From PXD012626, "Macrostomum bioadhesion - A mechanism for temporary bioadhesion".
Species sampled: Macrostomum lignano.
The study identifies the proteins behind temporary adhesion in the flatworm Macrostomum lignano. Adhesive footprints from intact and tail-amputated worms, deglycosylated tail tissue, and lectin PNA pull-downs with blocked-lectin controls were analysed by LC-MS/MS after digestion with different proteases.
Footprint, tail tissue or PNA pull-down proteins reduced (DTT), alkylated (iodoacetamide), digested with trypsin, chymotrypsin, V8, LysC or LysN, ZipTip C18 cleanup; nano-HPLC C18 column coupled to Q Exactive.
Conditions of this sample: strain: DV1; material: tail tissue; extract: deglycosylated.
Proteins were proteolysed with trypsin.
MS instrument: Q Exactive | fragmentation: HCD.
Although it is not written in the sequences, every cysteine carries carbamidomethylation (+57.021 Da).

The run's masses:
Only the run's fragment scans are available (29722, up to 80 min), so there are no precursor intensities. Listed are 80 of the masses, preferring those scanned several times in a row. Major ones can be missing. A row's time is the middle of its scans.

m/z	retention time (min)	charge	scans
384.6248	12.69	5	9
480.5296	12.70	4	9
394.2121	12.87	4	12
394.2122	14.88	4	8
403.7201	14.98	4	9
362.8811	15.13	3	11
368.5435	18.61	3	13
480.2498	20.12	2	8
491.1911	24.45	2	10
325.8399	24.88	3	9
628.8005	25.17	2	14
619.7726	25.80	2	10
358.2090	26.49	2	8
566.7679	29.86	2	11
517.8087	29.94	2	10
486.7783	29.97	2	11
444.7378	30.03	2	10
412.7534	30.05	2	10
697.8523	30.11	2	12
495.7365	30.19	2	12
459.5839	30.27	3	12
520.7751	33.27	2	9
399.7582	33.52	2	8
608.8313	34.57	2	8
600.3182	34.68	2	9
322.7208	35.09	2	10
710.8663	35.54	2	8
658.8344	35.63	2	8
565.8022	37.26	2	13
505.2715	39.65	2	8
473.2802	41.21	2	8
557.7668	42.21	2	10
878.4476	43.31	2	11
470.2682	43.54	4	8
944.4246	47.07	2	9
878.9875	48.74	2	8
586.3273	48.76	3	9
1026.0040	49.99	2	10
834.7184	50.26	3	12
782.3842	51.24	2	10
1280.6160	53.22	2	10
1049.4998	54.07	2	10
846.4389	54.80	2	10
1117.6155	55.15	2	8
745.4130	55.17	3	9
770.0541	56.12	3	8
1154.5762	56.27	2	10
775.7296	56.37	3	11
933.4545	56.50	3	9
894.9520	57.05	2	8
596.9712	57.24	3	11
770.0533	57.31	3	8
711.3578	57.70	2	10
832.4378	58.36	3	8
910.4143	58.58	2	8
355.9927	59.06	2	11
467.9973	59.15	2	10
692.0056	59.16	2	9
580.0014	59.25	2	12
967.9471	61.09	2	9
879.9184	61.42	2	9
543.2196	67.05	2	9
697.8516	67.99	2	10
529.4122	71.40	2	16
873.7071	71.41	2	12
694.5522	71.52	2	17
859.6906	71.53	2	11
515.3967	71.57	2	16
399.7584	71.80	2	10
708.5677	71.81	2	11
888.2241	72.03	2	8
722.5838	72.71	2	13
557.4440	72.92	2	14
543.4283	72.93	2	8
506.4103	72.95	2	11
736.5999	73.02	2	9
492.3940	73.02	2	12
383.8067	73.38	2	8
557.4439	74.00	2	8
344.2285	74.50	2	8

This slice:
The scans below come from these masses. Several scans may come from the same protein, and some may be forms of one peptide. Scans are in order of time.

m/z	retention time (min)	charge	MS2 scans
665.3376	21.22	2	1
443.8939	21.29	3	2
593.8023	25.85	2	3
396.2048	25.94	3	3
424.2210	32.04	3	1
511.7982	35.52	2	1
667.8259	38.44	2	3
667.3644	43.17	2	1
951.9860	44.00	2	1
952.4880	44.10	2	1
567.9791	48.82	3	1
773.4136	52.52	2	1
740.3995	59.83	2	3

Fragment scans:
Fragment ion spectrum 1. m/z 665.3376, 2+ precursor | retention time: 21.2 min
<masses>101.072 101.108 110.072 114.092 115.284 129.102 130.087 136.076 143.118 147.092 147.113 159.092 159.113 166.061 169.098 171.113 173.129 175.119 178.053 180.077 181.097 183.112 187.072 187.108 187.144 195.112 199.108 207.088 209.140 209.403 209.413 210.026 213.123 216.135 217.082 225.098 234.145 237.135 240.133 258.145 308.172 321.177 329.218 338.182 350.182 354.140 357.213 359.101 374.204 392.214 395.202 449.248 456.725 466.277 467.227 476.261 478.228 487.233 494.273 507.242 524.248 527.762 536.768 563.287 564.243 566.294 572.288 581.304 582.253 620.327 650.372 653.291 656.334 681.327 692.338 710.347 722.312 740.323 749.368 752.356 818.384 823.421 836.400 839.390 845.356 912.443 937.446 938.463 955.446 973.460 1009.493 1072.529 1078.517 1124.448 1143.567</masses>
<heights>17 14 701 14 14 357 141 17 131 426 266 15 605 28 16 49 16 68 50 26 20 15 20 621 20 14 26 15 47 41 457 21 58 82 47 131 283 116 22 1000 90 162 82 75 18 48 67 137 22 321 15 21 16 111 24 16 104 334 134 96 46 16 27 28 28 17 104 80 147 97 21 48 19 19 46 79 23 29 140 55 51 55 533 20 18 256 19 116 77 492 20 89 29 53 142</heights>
Interpretation: SVAVHSEIDASSK
Probability correct: 99%
Other candidates: nothing close
From: Propionyl-CoA carboxylase alpha chain, mitochondrial (A0A1I8GL11)
Labelled peaks:
101.108	immonium K
110.072	immonium H
129.102	y_1-H2O
130.087	y_1-NH3
143.118	int(VA-CO)
147.113	y_1
159.113	a_2
169.098	b_2-H2O
171.113	int(VA)
187.072	int(DA)
187.108	b_2
207.088	int(HS-H2O)
209.140	int(VH-CO)
216.135	y_2-H2O
217.082	int(SE)
225.098	int(HS)
234.145	y_2
237.135	int(VH)
240.133	b_3-H2O
258.145	b_3
308.172	int(AVH)
321.177	y_3
329.218	a_4
354.140	int(HSE)
357.213	b_4
374.204	y_4-H2O
392.214	y_4
395.202	int(AVHS)
466.277	a_5
467.227	int(HSEI)
476.261	b_5-H2O
478.228	y_9-H2O^2
487.233	y_9^2
494.273	b_5
507.242	y_5
527.762	y_10-H2O^2
536.768	y_10^2
572.288	y_11^2
581.304	b_6
620.327	y_6
656.334	parent-H2O^2
692.338	b_7-H2O
710.347	b_7
749.368	y_7
818.384	y_8-H2O
836.400	y_8
938.463	b_9
955.446	y_9-H2O
973.460	y_9
1009.493	b_10
1072.529	y_10
1078.517	b_11-H2O
1143.567	y_11

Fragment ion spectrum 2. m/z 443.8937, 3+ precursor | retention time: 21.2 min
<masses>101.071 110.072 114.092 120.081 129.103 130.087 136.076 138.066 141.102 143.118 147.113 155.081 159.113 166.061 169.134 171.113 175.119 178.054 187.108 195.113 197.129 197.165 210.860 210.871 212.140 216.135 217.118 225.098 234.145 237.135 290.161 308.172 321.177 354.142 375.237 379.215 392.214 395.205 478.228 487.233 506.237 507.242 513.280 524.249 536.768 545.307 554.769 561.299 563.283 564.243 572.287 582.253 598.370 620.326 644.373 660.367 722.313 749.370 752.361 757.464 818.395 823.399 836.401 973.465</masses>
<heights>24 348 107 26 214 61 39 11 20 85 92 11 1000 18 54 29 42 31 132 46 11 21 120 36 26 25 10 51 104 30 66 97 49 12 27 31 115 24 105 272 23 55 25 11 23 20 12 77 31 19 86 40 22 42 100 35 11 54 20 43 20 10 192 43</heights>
The same neutral mass as scan 1, at another charge and at about the same time. Shared peaks include that scan's y_5, y_6, y_7, y_8, y_9, y_9^2, y_10^2 and y_11^2.
Interpretation: SVAVHSEIDASSK
Probability correct: 99%
Other candidates: nothing close
From: Propionyl-CoA carboxylase alpha chain, mitochondrial (A0A1I8GL11)
Labelled peaks:
110.072	immonium H
129.103	y_1-H2O
130.087	y_1-NH3
143.118	int(VA-CO)
147.113	y_1
159.113	a_2
171.113	int(VA)
187.108	b_2
216.135	y_2-H2O
217.118	y_2-NH3
225.098	int(HS)
234.145	y_2
237.135	int(VH)
308.172	int(AVH)
321.177	y_3
354.142	int(HSE)
392.214	y_4
395.205	int(AVHS)
478.228	y_9-H2O^2
487.233	y_9^2
507.242	y_5
536.768	y_10^2
572.287	y_11^2
620.326	y_6
749.370	y_7
818.395	y_8-H2O
836.401	y_8
973.465	y_9

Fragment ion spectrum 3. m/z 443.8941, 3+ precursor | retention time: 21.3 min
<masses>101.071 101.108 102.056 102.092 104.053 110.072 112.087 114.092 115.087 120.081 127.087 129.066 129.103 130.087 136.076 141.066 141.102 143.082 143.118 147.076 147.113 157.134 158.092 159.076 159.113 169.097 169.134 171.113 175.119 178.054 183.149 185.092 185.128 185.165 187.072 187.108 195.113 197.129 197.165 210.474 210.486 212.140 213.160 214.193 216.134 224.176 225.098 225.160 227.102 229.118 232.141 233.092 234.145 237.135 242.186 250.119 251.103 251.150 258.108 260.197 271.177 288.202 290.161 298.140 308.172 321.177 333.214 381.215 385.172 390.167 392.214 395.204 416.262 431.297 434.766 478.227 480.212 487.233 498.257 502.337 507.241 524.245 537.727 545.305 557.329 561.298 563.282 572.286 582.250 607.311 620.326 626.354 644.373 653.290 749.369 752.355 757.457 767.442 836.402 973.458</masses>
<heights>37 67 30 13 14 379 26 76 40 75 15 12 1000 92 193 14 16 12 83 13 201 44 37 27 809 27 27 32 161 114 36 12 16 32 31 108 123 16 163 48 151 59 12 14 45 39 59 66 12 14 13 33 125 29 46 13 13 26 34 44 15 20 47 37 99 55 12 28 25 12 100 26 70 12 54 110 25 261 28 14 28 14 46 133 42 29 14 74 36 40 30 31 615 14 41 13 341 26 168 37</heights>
Same neutral mass as scan 1, in a different charge state and at about the same time. Recurring here: that scan's y_4, y_5, y_6, y_7, y_8, y_9, y_9^2 and y_11^2.
Interpretation: SVAVHSEIDASSK
Probability correct: 99%
Other candidates: nothing close
From: Propionyl-CoA carboxylase alpha chain, mitochondrial (A0A1I8GL11)
Labelled peaks:
101.108	immonium K
102.056	immonium E
110.072	immonium H
129.103	y_1-H2O
130.087	y_1-NH3
147.113	y_1
159.113	a_2
169.097	b_2-H2O
187.108	b_2
216.134	y_2-H2O
234.145	y_2
308.172	int(AVH)
321.177	y_3
392.214	y_4
395.204	int(AVHS)
478.227	y_9-H2O^2
487.233	y_9^2
507.241	y_5
563.282	y_11-H2O^2
572.286	y_11^2
620.326	y_6
749.369	y_7
836.402	y_8
973.458	y_9

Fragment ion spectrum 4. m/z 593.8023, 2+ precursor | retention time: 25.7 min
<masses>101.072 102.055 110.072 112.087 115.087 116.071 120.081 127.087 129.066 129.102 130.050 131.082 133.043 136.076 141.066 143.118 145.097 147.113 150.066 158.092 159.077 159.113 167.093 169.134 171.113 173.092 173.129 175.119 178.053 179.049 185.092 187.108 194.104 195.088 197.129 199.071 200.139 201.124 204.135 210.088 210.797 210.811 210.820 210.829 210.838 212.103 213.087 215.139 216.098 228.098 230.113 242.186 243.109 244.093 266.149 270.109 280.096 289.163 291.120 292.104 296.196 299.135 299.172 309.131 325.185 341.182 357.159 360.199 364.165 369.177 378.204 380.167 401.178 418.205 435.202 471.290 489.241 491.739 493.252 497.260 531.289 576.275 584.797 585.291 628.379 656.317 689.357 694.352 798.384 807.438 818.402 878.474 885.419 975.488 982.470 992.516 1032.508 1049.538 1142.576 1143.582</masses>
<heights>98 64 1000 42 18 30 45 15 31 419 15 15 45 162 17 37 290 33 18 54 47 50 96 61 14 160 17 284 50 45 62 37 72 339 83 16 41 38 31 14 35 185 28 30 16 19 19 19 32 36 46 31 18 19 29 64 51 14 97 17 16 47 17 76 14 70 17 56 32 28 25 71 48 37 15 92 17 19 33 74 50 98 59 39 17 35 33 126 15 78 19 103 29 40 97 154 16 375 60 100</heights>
Interpretation: HGNALYLNER
Probability correct: 99%
Other candidates: nothing close
From: Propionyl-CoA carboxylase alpha chain, mitochondrial (A0A1I8GL11)
Labelled peaks:
102.055	immonium E
110.072	immonium H
112.087	immonium R-NH3
136.076	immonium Y
158.092	y_1-NH3
167.093	a_2
175.119	y_1
195.088	b_2
216.098	int(NE-CO)
243.109	int(GNA)
244.093	int(NE)
291.120	b_3-H2O
292.104	b_3-NH3
299.172	int(NAL)
309.131	b_3
380.167	b_4
401.178	y_3-NH3
418.205	y_3
493.252	b_5
531.289	y_4
584.797	parent-H2O^2
585.291	parent-NH3^2
656.317	b_6
694.352	y_5
807.438	y_6
878.474	y_7
975.488	y_8-NH3
992.516	y_8
1032.508	y_9-NH3
1049.538	y_9

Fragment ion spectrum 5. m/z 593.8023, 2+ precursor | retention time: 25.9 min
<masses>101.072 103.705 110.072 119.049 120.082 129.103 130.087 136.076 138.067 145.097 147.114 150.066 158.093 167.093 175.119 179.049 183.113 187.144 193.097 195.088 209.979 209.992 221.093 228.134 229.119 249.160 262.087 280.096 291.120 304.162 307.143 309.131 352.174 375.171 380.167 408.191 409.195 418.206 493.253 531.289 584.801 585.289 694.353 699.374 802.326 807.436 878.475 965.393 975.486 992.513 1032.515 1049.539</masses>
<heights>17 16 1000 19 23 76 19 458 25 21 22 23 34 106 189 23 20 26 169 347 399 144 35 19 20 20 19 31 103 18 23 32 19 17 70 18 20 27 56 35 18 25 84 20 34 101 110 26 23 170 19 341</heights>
Same precursor as scan 4 and at about the same time. Shared peaks include scan 4's y_1, y_3, y_4, y_5, y_6, y_7, y_8 and y_9.
Interpretation: HGNALYLNER
Probability correct: 99%
Other candidates: nothing close
From: Propionyl-CoA carboxylase alpha chain, mitochondrial (A0A1I8GL11)
Labelled peaks:
110.072	immonium H
136.076	immonium Y
158.093	y_1-NH3
167.093	a_2
175.119	y_1
195.088	b_2
228.134	int(LN)
291.120	b_3-H2O
304.162	y_2
309.131	b_3
352.174	a_4
380.167	b_4
418.206	y_3
493.253	b_5
531.289	y_4
584.801	parent-H2O^2
585.289	parent-NH3^2
694.353	y_5
807.436	y_6
878.475	y_7
975.486	y_8-NH3
992.513	y_8
1032.515	y_9-NH3
1049.539	y_9

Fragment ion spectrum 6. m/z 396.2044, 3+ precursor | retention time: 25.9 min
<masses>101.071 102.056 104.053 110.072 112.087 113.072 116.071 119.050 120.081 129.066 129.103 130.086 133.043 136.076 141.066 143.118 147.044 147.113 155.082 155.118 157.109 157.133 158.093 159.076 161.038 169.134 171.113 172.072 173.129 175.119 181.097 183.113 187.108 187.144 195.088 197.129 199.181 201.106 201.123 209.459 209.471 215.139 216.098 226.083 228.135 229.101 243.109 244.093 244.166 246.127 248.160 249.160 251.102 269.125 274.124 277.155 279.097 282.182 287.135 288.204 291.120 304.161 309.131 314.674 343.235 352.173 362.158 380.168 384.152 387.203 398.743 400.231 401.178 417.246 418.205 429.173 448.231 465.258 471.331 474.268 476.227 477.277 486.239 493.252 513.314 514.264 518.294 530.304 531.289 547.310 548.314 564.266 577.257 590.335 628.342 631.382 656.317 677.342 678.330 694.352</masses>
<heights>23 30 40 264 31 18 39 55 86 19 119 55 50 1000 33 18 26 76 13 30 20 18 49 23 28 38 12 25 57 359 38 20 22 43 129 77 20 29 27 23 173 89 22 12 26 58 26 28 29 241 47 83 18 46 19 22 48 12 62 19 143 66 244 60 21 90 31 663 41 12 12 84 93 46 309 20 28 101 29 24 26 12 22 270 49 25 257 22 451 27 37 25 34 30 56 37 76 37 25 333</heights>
The same neutral mass as scan 4, at another charge and at about the same time. The peaks in common include scan 4's b_3, b_4, b_5, b_6, y_1, y_3, y_4 and y_5.
Interpretation: HGNALYLNER
Probability correct: 99%
Other candidates: nothing close
From: Propionyl-CoA carboxylase alpha chain, mitochondrial (A0A1I8GL11)
Labelled peaks:
102.056	immonium E
110.072	immonium H
112.087	immonium R-NH3
136.076	immonium Y
157.109	y_1-H2O
158.093	y_1-NH3
172.072	int(GN)
175.119	y_1
195.088	b_2
216.098	int(NE-CO)
226.083	int(NE-H2O)
228.135	int(LN)
243.109	int(GNA)
244.093	int(NE)
249.160	int(LY-CO)
277.155	int(LY)
287.135	y_2-NH3
291.120	b_3-H2O
304.161	y_2
309.131	b_3
352.173	a_4
362.158	b_4-H2O
380.168	b_4
401.178	y_3-NH3
418.205	y_3
465.258	a_5
476.227	b_5-NH3
493.252	b_5
514.264	y_4-NH3
531.289	y_4
656.317	b_6
694.352	y_5

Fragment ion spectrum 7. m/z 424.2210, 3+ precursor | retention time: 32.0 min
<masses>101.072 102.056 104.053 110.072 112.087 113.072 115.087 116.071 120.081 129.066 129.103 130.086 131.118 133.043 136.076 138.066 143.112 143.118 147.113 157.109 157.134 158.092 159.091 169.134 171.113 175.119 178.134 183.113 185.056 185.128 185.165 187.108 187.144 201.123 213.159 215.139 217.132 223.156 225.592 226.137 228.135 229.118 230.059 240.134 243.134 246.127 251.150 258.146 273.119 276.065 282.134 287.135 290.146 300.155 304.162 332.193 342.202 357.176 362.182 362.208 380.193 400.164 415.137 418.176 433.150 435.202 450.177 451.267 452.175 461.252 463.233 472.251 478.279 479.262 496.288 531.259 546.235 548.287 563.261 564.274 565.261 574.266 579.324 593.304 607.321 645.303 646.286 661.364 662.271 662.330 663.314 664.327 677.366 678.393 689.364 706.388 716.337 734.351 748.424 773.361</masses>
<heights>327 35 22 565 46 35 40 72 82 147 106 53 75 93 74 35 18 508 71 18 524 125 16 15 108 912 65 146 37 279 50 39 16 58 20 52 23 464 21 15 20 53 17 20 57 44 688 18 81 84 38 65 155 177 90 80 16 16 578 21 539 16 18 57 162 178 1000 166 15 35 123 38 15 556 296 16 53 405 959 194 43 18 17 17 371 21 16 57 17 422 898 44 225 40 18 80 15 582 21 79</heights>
Interpretation: HIEVQVLCDR via the M+2 peak
Probability correct: 99%
Other candidates: nothing close
From: Propionyl-CoA carboxylase alpha chain, mitochondrial (A0A1I8GL11)
Labelled peaks:
101.072	immonium Q
102.056	immonium E
110.072	immonium H
112.087	immonium R-NH3
133.043	immonium C(cam)
157.109	y_1-H2O
158.092	y_1-NH3
175.119	y_1
185.165	int(VL-CO)
201.123	int(EV-CO)
213.159	int(VL)
215.139	int(IE-CO)
223.156	a_2
225.592	y_3^2
228.135	int(VQ)
229.118	int(EV)
240.134	b_4^2
243.134	int(IE)
251.150	b_2
273.119	y_2-NH3
276.065	int(CD)
282.134	y_4^2
290.146	y_2
304.162	b_5^2
342.202	int(IEV)
357.176	int(EVQ)
362.182	b_3-H2O
380.193	b_3
433.150	y_3-NH3
450.177	y_3
451.267	a_4
461.252	b_4-H2O
479.262	b_4
546.235	y_4-NH3
563.261	y_4
579.324	a_5
607.321	b_5
645.303	y_5-NH3
662.330	y_5
678.393	a_6
689.364	b_6-NH3
706.388	b_6
773.361	y_6-NH3

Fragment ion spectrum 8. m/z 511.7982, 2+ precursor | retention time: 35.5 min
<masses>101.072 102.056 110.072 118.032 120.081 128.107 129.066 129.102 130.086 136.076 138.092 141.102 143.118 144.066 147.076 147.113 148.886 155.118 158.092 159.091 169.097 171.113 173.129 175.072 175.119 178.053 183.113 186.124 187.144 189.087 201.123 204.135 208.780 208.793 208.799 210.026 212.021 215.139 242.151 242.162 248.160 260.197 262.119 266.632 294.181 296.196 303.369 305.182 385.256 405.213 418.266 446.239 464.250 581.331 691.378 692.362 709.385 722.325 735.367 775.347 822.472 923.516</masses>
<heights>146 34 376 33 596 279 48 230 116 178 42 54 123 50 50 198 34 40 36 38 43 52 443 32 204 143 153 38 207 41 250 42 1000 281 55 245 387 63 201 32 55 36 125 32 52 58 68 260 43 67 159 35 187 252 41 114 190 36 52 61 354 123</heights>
Interpretation: VTLQYLGTK
Probability correct: 99%
Other candidates: nothing close
From: a variant or close relative of Propionyl-CoA carboxylase alpha chain, mitochondrial (A0A1I8GL11)
Labelled peaks:
101.072	immonium Q
129.102	y_1-H2O
130.086	y_1-NH3
136.076	immonium Y
147.113	y_1
173.129	a_2
183.113	b_2-H2O
201.123	b_2
248.160	y_2
296.196	b_3-H2O
305.182	y_3
405.213	int(LQY)
418.266	y_4
581.331	y_5
691.378	y_6-H2O
692.362	y_6-NH3
709.385	y_6
822.472	y_7
923.516	y_8

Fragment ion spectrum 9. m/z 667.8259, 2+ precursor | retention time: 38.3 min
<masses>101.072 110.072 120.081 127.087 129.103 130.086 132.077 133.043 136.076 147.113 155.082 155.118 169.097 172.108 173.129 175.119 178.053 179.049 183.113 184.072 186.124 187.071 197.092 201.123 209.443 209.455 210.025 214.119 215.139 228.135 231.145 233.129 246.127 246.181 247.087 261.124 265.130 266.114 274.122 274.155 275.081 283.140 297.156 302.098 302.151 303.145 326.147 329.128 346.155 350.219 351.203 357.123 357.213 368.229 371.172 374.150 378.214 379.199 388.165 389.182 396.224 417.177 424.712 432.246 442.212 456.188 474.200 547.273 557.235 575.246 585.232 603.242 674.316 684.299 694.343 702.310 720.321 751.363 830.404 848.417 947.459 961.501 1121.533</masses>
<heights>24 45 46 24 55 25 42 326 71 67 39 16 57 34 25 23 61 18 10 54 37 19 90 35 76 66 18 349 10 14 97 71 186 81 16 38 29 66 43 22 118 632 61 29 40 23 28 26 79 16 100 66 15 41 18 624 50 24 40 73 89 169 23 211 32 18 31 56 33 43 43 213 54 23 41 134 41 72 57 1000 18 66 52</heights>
Interpretation: VNCIPGFDGEVK
Probability correct: 99%
Other candidates: nothing close
From: Propionyl-CoA carboxylase alpha chain, mitochondrial (A0A1I8GL11)
Labelled peaks:
120.081	immonium F
127.087	int(PG-CO)
129.103	y_1-H2O
130.086	y_1-NH3
133.043	immonium C(cam)
147.113	y_1
155.082	int(PG)
186.124	a_2
187.071	int(GE)
197.092	b_2-NH3
214.119	b_2
246.127	int(CI-CO)
246.181	y_2
247.087	int(NC-CO)
274.122	int(CI)
275.081	int(NC)
302.098	int(DGE)
302.151	int(PGF)
346.155	a_3
357.123	b_3-NH3
357.213	y_3-H2O
371.172	int(CIP)
374.150	b_3
388.165	int(NCI)
417.177	int(PGFD)
424.712	y_8^2
432.246	y_4
474.200	int(PGFDG)
547.273	y_5
603.242	int(PGFDGE)
694.343	y_6
751.363	y_7
830.404	y_8-H2O
848.417	y_8
961.501	y_9
1121.533	y_10

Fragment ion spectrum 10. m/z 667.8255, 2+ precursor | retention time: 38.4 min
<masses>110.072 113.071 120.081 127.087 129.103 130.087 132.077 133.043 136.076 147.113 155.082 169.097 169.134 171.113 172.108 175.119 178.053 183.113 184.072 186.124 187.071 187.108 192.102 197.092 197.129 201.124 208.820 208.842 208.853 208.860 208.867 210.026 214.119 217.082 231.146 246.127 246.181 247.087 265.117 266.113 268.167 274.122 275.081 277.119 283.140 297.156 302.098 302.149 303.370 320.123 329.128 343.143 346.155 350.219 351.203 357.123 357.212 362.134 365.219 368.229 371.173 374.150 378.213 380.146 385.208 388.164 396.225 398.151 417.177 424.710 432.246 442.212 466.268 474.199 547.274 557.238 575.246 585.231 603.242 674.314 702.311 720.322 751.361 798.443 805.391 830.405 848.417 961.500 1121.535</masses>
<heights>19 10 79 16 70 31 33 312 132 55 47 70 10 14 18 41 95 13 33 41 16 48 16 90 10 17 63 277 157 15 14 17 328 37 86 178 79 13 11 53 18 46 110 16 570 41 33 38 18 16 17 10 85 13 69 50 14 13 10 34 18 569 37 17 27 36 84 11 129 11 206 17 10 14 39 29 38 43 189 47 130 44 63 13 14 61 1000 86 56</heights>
The same precursor as scan 9 and at about the same time. Recurring here: that scan's y_2, y_4, y_5, y_7, y_8, y_8^2, y_9 and y_10.
Interpretation: VNCIPGFDGEVK
Probability correct: 99%
Other candidates: nothing close
From: Propionyl-CoA carboxylase alpha chain, mitochondrial (A0A1I8GL11)
Labelled peaks:
120.081	immonium F
127.087	int(PG-CO)
129.103	y_1-H2O
130.087	y_1-NH3
133.043	immonium C(cam)
147.113	y_1
155.082	int(PG)
186.124	a_2
187.071	int(GE)
197.092	b_2-NH3
214.119	b_2
246.127	int(CI-CO)
246.181	y_2
247.087	int(NC-CO)
268.167	int(IPG)
274.122	int(CI)
275.081	int(NC)
302.098	int(DGE)
302.149	int(PGF)
320.123	int(GFD)
346.155	a_3
357.123	b_3-NH3
357.212	y_3-H2O
371.173	int(CIP)
374.150	b_3
388.164	int(NCI)
417.177	int(PGFD)
424.710	y_8^2
432.246	y_4
474.199	int(PGFDG)
547.274	y_5
603.242	int(PGFDGE)
751.361	y_7
830.405	y_8-H2O
848.417	y_8
961.500	y_9
1121.535	y_10

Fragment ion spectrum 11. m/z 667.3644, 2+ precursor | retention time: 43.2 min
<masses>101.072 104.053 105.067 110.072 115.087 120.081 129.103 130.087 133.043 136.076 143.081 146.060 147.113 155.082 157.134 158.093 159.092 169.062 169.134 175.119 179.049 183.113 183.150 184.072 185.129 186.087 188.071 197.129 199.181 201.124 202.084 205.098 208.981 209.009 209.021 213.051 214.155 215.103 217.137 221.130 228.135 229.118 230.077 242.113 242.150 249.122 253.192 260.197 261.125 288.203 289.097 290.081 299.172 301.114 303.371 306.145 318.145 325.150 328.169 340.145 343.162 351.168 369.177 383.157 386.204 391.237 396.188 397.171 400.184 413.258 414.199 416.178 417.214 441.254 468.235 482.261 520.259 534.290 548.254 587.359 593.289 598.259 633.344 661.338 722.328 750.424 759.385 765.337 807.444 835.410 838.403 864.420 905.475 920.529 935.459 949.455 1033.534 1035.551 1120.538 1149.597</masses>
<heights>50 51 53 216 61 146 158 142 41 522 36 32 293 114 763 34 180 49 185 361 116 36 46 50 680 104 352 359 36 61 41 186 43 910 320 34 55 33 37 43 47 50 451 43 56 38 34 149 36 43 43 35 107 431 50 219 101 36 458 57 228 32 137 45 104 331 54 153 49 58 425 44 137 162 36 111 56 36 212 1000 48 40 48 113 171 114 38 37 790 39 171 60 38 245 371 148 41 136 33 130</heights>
Interpretation: IANDIGYPVMIK
Probability correct: 99%
Other candidates: nothing close
From: Propionyl-CoA carboxylase alpha chain, mitochondrial (A0A1I8GL11)
Labelled peaks:
104.053	immonium M
129.103	y_1-H2O
130.087	y_1-NH3
136.076	immonium Y
147.113	y_1
157.134	a_2
185.129	b_2
260.197	y_2
299.172	b_3
301.114	int(AND)
318.145	int(GYP)
328.169	int(PVM)
343.162	int(NDI)
386.204	a_4
391.237	y_3
396.188	b_4-H2O
397.171	b_4-NH3
400.184	int(NDIG)
414.199	b_4
417.214	int(GYPV)
441.254	int(PVMI)
587.359	y_5
750.424	y_6
807.444	y_7
920.529	y_8
1035.551	y_9
1149.597	y_10

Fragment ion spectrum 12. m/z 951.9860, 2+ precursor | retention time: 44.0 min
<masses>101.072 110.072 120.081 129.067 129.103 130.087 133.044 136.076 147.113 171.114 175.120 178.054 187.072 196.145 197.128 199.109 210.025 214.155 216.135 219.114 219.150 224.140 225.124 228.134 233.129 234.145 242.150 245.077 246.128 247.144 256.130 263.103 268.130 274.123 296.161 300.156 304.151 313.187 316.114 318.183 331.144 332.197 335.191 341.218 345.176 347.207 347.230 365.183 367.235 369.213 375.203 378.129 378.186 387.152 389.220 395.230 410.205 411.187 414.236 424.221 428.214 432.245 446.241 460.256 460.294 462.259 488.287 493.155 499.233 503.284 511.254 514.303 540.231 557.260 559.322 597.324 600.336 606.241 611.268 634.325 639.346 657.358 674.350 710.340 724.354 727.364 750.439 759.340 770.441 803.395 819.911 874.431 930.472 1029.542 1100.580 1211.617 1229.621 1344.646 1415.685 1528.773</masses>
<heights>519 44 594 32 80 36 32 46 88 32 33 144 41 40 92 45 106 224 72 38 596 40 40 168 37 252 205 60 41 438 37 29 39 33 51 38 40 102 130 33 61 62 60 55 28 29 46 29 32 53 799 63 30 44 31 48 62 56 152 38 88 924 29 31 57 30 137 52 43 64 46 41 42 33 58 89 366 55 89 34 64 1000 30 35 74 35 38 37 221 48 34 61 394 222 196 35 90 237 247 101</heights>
Interpretation: FVQLADEAVCIGPAPTSK
Probability correct: 99%
Other candidates: nothing close
From: Propionyl-CoA carboxylase alpha chain, mitochondrial (A0A1I8GL11)
Labelled peaks:
101.072	immonium Q
120.081	immonium F
129.103	y_1-H2O
130.087	y_1-NH3
133.044	immonium C(cam)
147.113	y_1
171.114	int(AV)
187.072	int(AD)
199.109	int(PT)
214.155	int(QL-CO)
216.135	y_2-H2O
219.150	a_2
228.134	int(VQ)
234.145	y_2
242.150	int(QL)
245.077	int(DE)
246.128	int(CI-CO)
247.144	b_2
274.123	int(CI)
300.156	int(LAD)
313.187	int(QLA)
316.114	int(ADE)
331.144	int(AVC)
335.191	y_3
341.218	int(VQL)
347.207	a_3
375.203	b_3
387.152	int(ADEA)
414.236	y_4-H2O
428.214	int(QLAD)
432.245	y_4
460.294	a_4
488.287	b_4
503.284	y_5
559.322	b_5
600.336	y_6
639.346	y_7-H2O
657.358	y_7
674.350	b_6
770.441	y_8
803.395	b_7
819.911	y_16-H2O^2
874.431	b_8
930.472	y_9
1029.542	y_10
1100.580	y_11
1211.617	y_12-H2O
1229.621	y_12
1344.646	y_13
1415.685	y_14
1528.773	y_15

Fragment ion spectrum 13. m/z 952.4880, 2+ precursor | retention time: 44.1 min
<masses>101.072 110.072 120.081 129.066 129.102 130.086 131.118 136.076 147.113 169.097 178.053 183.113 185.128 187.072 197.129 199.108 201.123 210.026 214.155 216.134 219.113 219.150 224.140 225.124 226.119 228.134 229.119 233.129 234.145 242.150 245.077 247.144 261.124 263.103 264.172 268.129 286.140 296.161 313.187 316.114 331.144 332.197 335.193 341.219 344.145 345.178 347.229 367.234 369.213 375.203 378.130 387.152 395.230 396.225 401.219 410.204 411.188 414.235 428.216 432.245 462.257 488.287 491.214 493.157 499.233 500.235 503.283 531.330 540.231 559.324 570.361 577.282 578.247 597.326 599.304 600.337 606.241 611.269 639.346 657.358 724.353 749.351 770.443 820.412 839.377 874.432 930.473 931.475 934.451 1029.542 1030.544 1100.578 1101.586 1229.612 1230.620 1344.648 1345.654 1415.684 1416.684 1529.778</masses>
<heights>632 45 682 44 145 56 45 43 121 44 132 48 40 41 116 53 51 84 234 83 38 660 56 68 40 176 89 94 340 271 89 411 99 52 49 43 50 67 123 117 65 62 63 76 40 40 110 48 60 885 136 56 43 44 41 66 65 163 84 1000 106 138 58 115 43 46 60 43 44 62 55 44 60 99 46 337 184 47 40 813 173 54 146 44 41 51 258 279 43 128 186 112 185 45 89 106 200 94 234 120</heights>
Interpretation: FVQLADEAVCIGPAPTSK via the M+1 peak
Probability correct: 99%
Other candidates: nothing close
From: Propionyl-CoA carboxylase alpha chain, mitochondrial (A0A1I8GL11)
Labelled peaks:
101.072	immonium Q
120.081	immonium F
129.102	y_1-H2O
130.086	y_1-NH3
147.113	y_1
169.097	int(PA)
185.128	int(LA)
187.072	int(AD)
199.108	int(PT)
214.155	int(QL-CO)
216.134	y_2-H2O
219.150	a_2
226.119	int(GPA)
228.134	int(VQ)
234.145	y_2
242.150	int(QL)
245.077	int(DE)
247.144	b_2
268.129	int(PTS-H2O)
286.140	int(PTS)
313.187	int(QLA)
316.114	int(ADE)
331.144	int(AVC)
335.193	y_3
341.219	int(VQL)
375.203	b_3
387.152	int(ADEA)
414.235	y_4-H2O
428.216	int(QLAD)
432.245	y_4
488.287	b_4
503.283	y_5
531.330	a_5
559.324	b_5
600.337	y_6
639.346	y_7-H2O
657.358	y_7
770.443	y_8
820.412	y_16-NH3^2
874.432	b_8
930.473	y_9
931.475	y_9 iso1
1029.542	y_10
1030.544	y_10 iso1
1100.578	y_11
1101.586	y_11 iso1
1229.612	y_12
1230.620	y_12 iso1
1344.648	y_13
1345.654	y_13 iso1
1415.684	y_14
1416.684	y_14 iso1

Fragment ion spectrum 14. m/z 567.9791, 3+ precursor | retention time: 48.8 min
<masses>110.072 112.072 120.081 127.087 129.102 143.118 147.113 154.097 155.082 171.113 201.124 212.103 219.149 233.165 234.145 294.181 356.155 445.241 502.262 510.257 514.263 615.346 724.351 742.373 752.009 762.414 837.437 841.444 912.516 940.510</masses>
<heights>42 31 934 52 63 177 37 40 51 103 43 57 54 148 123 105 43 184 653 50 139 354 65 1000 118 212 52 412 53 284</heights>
Interpretation: RLEDLDVVFLGPNSK
Probability correct: 99%
Other candidates: nothing close
From: Propionyl-CoA carboxylase alpha chain, mitochondrial (A0A1I8GL11)
Labelled peaks:
120.081	immonium F
127.087	b_2-NH3^2
129.102	y_1-H2O
143.118	int(LG-CO)
147.113	y_1
155.082	int(GP)
171.113	int(LG)
212.103	int(PN)
234.145	y_2
356.155	int(GPNS)
445.241	y_4
502.262	y_5
514.263	b_4
615.346	y_6
742.373	b_6
762.414	y_7
841.444	b_7
912.516	a_8
940.510	b_8

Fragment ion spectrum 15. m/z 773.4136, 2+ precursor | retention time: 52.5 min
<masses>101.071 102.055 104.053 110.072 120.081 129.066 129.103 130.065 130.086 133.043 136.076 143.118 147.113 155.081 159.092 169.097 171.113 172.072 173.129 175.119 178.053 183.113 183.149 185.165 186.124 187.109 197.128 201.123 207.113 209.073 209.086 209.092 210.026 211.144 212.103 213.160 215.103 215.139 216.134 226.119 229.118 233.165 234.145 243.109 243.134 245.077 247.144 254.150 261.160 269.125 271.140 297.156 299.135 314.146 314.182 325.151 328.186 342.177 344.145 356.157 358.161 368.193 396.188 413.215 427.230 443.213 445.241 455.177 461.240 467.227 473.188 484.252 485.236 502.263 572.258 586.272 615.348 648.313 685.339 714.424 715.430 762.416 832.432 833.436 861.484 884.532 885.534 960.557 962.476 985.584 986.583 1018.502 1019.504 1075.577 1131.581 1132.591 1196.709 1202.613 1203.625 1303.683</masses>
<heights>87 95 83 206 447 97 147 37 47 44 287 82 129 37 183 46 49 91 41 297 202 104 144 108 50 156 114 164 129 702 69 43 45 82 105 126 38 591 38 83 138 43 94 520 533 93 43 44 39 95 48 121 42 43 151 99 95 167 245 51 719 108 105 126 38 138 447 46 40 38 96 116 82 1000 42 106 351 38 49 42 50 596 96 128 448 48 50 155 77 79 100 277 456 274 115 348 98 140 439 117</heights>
Relative to scan 14, the neutral mass is about 156.10 Da lighter. Recurring here: that scan's y_1, y_2, y_4, y_5, y_6 and y_7. Shifted by that mass: that scan's b_4 to 358.161 (b_3 here), b_6 to 586.272 (b_5 here), b_7 to 685.339 (b_6 here).
Interpretation: LEDLDVVFLGPNSK
Probability correct: 99%
Other candidates: nothing close
From: Propionyl-CoA carboxylase alpha chain, mitochondrial (A0A1I8GL11)
Labelled peaks:
102.055	immonium E
120.081	immonium F
129.103	y_1-H2O
130.086	y_1-NH3
147.113	y_1
215.139	a_2
216.134	y_2-H2O
234.145	y_2
243.134	b_2
269.125	int(GPN)
299.135	int(PNS)
328.186	int(LDV)
344.145	int(DLD)
356.157	int(GPNS)
358.161	b_3
427.230	y_4-H2O
443.213	int(DLDV)
445.241	y_4
461.240	int(DVVF)
473.188	int(EDLD)
484.252	y_5-H2O
485.236	y_5-NH3
502.263	y_5
586.272	b_5
615.348	y_6
685.339	b_6
762.416	y_7
861.484	y_8
960.557	y_9
1075.577	y_10
1303.683	y_12
Probable co-eluting peptide: AGNVALGEALYFYR (2+, m/z 772.40): b_2 129.066, y_1 175.119, b_3 243.109, b_4 342.177, b_5 413.215, y_4 648.313, y_6 832.432, y_8 1018.502, y_9 1131.581, y_10 1202.613

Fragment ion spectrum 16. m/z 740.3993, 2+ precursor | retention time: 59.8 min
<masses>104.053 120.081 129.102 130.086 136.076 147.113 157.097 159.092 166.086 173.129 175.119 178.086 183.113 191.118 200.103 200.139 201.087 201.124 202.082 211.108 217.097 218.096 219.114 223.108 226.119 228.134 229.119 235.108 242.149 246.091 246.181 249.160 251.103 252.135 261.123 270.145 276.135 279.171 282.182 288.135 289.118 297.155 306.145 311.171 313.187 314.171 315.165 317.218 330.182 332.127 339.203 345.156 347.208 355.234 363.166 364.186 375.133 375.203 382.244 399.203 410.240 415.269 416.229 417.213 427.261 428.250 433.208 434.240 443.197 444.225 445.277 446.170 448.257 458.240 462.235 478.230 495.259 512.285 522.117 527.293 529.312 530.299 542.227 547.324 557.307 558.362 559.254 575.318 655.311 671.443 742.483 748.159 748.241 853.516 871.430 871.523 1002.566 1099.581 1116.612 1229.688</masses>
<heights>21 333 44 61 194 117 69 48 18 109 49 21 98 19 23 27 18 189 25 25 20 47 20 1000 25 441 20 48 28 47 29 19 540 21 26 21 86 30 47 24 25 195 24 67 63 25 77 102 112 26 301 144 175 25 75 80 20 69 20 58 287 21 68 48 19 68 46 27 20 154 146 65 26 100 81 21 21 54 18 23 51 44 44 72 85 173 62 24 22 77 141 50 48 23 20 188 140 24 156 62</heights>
Interpretation: SYLNMEAILQAVK
Probability correct: 99%
Other candidates: nothing close
From: Propionyl-CoA carboxylase alpha chain, mitochondrial (A0A1I8GL11)
Labelled peaks:
104.053	immonium M
129.102	y_1-H2O
130.086	y_1-NH3
136.076	immonium Y
147.113	y_1
223.108	a_2
246.181	y_2
251.103	b_2
313.187	int(LQA)
314.171	int(EAI)
317.218	y_3
332.127	int(MEA)
355.234	int(ILQ)
364.186	b_3
375.133	int(NME)
427.261	y_8-H2O^2
428.250	y_4-NH3
445.277	y_4
446.170	int(NMEA)
478.230	b_4
558.362	y_5
671.443	y_6
742.483	y_7
853.516	y_8-H2O
871.523	y_8
1002.566	y_9
1099.581	y_10-NH3
1116.612	y_10
1229.688	y_11

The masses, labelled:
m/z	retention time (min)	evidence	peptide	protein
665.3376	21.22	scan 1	SVAVHSEIDASSK	Propionyl-CoA carboxylase alpha chain, mitochondrial (A0A1I8GL11)
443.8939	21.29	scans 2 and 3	SVAVHSEIDASSK	Propionyl-CoA carboxylase alpha chain, mitochondrial (A0A1I8GL11)
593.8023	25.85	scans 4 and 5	HGNALYLNER	Propionyl-CoA carboxylase alpha chain, mitochondrial (A0A1I8GL11)
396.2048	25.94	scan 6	HGNALYLNER	Propionyl-CoA carboxylase alpha chain, mitochondrial (A0A1I8GL11)
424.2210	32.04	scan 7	HIEVQVLCDR via the M+2 peak	Propionyl-CoA carboxylase alpha chain, mitochondrial (A0A1I8GL11)
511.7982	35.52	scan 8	VTLQYLGTK	a variant or close relative of Propionyl-CoA carboxylase alpha chain, mitochondrial (A0A1I8GL11)
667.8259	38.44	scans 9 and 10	VNCIPGFDGEVK	Propionyl-CoA carboxylase alpha chain, mitochondrial (A0A1I8GL11)
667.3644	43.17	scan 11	IANDIGYPVMIK	Propionyl-CoA carboxylase alpha chain, mitochondrial (A0A1I8GL11)
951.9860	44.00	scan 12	FVQLADEAVCIGPAPTSK	Propionyl-CoA carboxylase alpha chain, mitochondrial (A0A1I8GL11)
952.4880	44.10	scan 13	FVQLADEAVCIGPAPTSK via the M+1 peak	Propionyl-CoA carboxylase alpha chain, mitochondrial (A0A1I8GL11)
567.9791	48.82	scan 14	RLEDLDVVFLGPNSK	Propionyl-CoA carboxylase alpha chain, mitochondrial (A0A1I8GL11)
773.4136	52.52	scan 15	LEDLDVVFLGPNSK	Propionyl-CoA carboxylase alpha chain, mitochondrial (A0A1I8GL11)
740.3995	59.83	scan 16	SYLNMEAILQAVK	Propionyl-CoA carboxylase alpha chain, mitochondrial (A0A1I8GL11)

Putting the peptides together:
- Scans 1, 2, 3, 4, 5, 6, 7, 8, 9, 10, 11, 12, 13, 14, 15 and 16: 10 peptides of Propionyl-CoA carboxylase alpha chain, mitochondrial (A0A1I8GL11) or of its close relatives.